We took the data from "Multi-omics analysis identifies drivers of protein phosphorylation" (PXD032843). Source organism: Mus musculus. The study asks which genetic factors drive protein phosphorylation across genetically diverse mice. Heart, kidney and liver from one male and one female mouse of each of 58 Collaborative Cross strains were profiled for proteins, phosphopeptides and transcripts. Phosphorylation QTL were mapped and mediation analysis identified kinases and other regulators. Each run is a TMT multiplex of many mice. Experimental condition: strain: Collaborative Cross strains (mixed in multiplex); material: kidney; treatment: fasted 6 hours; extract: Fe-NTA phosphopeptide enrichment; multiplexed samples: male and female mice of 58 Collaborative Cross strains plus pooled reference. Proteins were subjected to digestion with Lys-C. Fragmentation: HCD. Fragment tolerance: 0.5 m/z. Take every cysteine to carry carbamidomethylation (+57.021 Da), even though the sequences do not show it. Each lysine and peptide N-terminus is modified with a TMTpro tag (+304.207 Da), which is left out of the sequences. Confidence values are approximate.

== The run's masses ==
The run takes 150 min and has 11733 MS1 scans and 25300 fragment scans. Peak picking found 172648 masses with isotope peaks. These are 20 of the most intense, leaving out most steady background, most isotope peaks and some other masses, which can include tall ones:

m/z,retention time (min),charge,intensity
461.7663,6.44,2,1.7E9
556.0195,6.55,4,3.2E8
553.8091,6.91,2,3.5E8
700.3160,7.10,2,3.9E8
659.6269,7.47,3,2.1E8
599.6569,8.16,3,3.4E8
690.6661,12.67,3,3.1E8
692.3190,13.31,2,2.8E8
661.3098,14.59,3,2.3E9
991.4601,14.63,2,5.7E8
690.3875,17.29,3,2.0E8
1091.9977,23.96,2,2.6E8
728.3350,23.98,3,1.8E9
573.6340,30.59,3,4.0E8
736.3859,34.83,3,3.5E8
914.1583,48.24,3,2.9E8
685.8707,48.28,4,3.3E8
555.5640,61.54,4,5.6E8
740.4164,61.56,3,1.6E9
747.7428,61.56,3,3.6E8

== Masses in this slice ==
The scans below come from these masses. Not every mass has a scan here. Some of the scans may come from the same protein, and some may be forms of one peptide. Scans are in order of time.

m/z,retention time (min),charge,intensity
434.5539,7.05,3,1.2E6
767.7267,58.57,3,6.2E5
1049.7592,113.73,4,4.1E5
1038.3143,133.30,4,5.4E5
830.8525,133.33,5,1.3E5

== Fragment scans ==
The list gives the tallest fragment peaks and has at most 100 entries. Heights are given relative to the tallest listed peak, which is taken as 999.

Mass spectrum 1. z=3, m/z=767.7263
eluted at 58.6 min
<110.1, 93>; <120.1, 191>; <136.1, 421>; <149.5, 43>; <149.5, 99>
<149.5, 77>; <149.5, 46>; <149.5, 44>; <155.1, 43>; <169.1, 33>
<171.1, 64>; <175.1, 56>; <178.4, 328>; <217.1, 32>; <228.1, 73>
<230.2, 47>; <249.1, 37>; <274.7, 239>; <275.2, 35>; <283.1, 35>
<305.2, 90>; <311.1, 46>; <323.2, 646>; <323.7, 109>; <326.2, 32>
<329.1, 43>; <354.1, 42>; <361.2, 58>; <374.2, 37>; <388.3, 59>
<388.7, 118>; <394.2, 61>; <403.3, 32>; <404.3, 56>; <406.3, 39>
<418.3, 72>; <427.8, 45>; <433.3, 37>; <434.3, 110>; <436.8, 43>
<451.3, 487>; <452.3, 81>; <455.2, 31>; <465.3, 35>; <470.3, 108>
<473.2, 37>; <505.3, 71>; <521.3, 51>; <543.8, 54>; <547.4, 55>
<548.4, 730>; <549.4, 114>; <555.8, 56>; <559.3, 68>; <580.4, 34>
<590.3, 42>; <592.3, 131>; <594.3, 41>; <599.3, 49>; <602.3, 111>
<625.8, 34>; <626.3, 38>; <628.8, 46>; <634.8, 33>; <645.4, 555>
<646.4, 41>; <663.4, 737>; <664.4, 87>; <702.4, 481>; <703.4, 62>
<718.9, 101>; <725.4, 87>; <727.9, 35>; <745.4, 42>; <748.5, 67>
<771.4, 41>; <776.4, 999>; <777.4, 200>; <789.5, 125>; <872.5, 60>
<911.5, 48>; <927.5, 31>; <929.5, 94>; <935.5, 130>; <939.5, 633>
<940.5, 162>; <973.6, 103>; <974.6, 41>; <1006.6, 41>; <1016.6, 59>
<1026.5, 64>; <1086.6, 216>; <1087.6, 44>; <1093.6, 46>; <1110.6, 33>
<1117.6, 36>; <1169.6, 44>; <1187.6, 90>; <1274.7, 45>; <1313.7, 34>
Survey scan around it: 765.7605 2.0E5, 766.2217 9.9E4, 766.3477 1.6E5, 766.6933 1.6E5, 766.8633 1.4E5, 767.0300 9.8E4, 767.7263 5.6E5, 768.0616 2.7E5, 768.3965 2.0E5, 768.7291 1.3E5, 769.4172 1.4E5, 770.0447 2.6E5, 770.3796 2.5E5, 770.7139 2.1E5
Peaks accounted for: F immonium (120.1); Y immonium (136.1); y2++ (274.7); y3++ (323.2); b5++ (388.7); a1+ (406.3); y1-H2O+ (433.3); b1+ (434.3); y6-H3PO4++ (436.8); y1+ (451.3); y1+ isotope (452.3); y7-H3PO4++ (465.3); b6++ (470.3); b2+ (521.3); y2+ (548.4); y2+ isotope (549.4); y9-H3PO4++ (559.3); b3+ (592.3); b8++ (594.3); y3+ (645.4); y3+ isotope (646.4); b4+ (663.4); b4+ isotope (664.4); y4+ (702.4); y4+ isotope (703.4); b5+ (776.4); b5+ isotope (777.4); y5+ (789.5); y6-H3PO4+ (872.5); y7-H3PO4+ (929.5); b6+ (939.5); b6+ isotope (940.5); y8-H3PO4+ (1016.6); b7+ (1086.6); b7+ isotope (1087.6); y9-H3PO4+ (1117.6); b8-H2O+ (1169.6); b8+ (1187.6); b9+ (1274.7); b10-H2O+ (1313.7)
Hits:
#1 ESAAIYFTSGT(ph)SGPPK (very likely, 90%)

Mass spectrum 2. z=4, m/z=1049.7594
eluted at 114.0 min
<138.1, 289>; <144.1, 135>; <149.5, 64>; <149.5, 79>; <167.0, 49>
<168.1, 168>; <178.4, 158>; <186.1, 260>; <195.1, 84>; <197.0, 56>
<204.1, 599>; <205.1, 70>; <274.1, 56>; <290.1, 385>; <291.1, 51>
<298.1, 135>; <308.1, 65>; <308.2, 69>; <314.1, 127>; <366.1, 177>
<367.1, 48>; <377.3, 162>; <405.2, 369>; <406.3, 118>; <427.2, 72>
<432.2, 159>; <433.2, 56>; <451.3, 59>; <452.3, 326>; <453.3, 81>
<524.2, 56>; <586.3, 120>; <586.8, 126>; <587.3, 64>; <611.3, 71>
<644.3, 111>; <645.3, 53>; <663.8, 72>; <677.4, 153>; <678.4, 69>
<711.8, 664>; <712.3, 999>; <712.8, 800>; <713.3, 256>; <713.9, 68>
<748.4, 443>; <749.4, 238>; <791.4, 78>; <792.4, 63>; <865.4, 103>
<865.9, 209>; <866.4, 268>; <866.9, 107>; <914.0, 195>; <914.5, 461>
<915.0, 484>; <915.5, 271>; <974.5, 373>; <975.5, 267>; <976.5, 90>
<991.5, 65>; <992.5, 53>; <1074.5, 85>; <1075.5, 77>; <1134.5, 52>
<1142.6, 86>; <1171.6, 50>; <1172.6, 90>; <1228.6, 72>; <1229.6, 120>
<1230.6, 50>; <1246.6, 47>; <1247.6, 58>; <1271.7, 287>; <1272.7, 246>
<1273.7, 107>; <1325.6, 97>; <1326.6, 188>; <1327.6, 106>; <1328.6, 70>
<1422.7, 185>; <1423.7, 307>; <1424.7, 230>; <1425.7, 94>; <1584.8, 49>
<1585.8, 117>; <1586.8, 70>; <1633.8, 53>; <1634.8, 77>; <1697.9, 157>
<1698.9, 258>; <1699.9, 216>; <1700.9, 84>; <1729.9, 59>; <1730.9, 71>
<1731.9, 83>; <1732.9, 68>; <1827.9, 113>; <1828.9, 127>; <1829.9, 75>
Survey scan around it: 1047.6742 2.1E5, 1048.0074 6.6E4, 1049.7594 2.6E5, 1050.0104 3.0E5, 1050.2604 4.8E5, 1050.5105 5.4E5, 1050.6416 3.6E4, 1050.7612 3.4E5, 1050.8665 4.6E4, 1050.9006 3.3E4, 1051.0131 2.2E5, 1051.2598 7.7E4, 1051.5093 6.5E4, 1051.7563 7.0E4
Peaks accounted for: no assignments
Hits: unknown

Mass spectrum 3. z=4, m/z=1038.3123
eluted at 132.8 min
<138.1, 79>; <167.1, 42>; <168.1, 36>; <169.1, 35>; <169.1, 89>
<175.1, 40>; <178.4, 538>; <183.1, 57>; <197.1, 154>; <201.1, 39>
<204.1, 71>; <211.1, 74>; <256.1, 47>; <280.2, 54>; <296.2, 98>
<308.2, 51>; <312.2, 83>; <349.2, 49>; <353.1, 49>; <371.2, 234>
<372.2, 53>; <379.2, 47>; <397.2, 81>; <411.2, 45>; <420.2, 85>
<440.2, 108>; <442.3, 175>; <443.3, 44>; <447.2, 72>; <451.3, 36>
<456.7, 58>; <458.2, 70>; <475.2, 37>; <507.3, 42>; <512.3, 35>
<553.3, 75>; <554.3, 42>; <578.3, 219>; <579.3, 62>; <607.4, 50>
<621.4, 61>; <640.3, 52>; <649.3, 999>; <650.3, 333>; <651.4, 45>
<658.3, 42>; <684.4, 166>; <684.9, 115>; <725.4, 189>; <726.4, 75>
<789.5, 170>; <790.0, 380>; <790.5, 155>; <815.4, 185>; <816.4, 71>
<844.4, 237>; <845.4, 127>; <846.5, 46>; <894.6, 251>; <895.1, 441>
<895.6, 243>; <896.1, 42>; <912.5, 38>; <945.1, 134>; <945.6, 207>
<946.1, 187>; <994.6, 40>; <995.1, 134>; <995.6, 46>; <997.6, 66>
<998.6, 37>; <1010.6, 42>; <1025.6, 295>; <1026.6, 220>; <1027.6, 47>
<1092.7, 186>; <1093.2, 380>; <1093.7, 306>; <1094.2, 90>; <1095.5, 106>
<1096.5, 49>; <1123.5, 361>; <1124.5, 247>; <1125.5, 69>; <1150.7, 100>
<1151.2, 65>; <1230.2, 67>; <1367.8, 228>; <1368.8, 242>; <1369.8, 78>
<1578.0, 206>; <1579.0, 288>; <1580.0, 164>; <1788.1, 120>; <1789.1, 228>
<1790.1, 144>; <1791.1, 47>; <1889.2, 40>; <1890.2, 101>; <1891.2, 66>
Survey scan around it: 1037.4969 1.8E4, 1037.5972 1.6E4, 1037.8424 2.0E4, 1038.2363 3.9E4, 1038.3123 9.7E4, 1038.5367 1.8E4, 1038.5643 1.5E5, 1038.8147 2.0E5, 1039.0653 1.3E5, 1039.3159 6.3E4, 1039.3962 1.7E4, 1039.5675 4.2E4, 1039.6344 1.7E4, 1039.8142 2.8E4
Peaks accounted for: b1+ (420.2); y5++ or b6++ (440.2); y1+ (451.3); b2+ (507.3); b3+ (578.3); b3+ isotope (579.3); y3+ (621.4); y12++ (844.4); y13++ (895.1); b17++ (1010.6); y17++ (1093.7); y20++ (1230.2); y13+ (1789.1); y13+ isotope (1790.1)
Hits:
#1 DSATAQAWFSAIHSNAGDLLTRVVADIREQLGK selected as M+1 (likely, 75%)
#2 none of these (long shot, 25%)
Protein: Beta-1-syntrophin (Sntb1, Q99L88), if the peptide is right

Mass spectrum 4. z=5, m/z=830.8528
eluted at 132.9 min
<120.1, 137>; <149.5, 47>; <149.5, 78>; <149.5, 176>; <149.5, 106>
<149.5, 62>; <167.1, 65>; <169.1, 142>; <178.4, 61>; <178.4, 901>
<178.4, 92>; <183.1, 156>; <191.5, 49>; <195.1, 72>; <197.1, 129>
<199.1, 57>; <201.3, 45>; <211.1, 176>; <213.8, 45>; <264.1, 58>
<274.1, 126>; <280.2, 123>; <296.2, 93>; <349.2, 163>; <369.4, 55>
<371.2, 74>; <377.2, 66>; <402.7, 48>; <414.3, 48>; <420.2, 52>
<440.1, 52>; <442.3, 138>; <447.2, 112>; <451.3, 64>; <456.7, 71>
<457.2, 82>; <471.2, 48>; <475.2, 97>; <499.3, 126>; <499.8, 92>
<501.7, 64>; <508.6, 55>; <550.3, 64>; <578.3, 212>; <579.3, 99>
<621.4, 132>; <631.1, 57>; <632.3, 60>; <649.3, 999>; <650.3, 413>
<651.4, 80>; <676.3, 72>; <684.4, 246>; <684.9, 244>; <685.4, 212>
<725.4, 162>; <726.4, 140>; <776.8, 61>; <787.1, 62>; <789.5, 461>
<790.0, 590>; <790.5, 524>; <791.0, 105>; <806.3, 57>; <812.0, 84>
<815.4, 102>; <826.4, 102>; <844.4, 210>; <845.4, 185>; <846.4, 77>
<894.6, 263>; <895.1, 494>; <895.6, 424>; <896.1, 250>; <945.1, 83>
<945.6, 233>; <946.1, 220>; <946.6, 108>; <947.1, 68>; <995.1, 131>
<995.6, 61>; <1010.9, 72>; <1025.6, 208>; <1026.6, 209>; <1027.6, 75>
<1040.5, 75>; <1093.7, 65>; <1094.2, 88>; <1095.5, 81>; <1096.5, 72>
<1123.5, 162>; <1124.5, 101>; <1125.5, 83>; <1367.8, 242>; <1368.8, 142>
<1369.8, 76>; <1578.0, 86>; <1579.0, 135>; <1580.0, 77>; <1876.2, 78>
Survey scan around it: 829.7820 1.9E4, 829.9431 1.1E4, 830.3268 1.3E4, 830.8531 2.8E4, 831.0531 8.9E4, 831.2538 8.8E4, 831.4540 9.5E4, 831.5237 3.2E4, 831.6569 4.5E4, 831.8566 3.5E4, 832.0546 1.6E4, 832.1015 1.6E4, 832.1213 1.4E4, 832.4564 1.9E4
Peaks accounted for: F immonium (120.1); b1+ (420.2); y1+ (451.3); a3+ (550.3); b3+ (578.3); b3+ isotope (579.3); y3+ (621.4); y13++ (895.1); y17++ (1094.2)
Hits:
#1 DSATAQAWFSAIHSNAGDLLTRVVADIREQLGK selected as M+1 (very likely, 85%)
#2 none of these (long shot, 15%)
Protein: Beta-1-syntrophin (Sntb1, Q99L88)

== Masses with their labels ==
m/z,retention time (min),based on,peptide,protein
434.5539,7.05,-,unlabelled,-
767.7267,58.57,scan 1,ESAAIYFTSGT(ph)SGPPK,-
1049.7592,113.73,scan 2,unlabelled,-
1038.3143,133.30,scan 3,DSATAQAWFSAIHSNAGDLLTRVVADIREQLGK selected as M+1 (uncertain),"Sntb1, if the peptide is right"
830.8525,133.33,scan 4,DSATAQAWFSAIHSNAGDLLTRVVADIREQLGK selected as M+1,Sntb1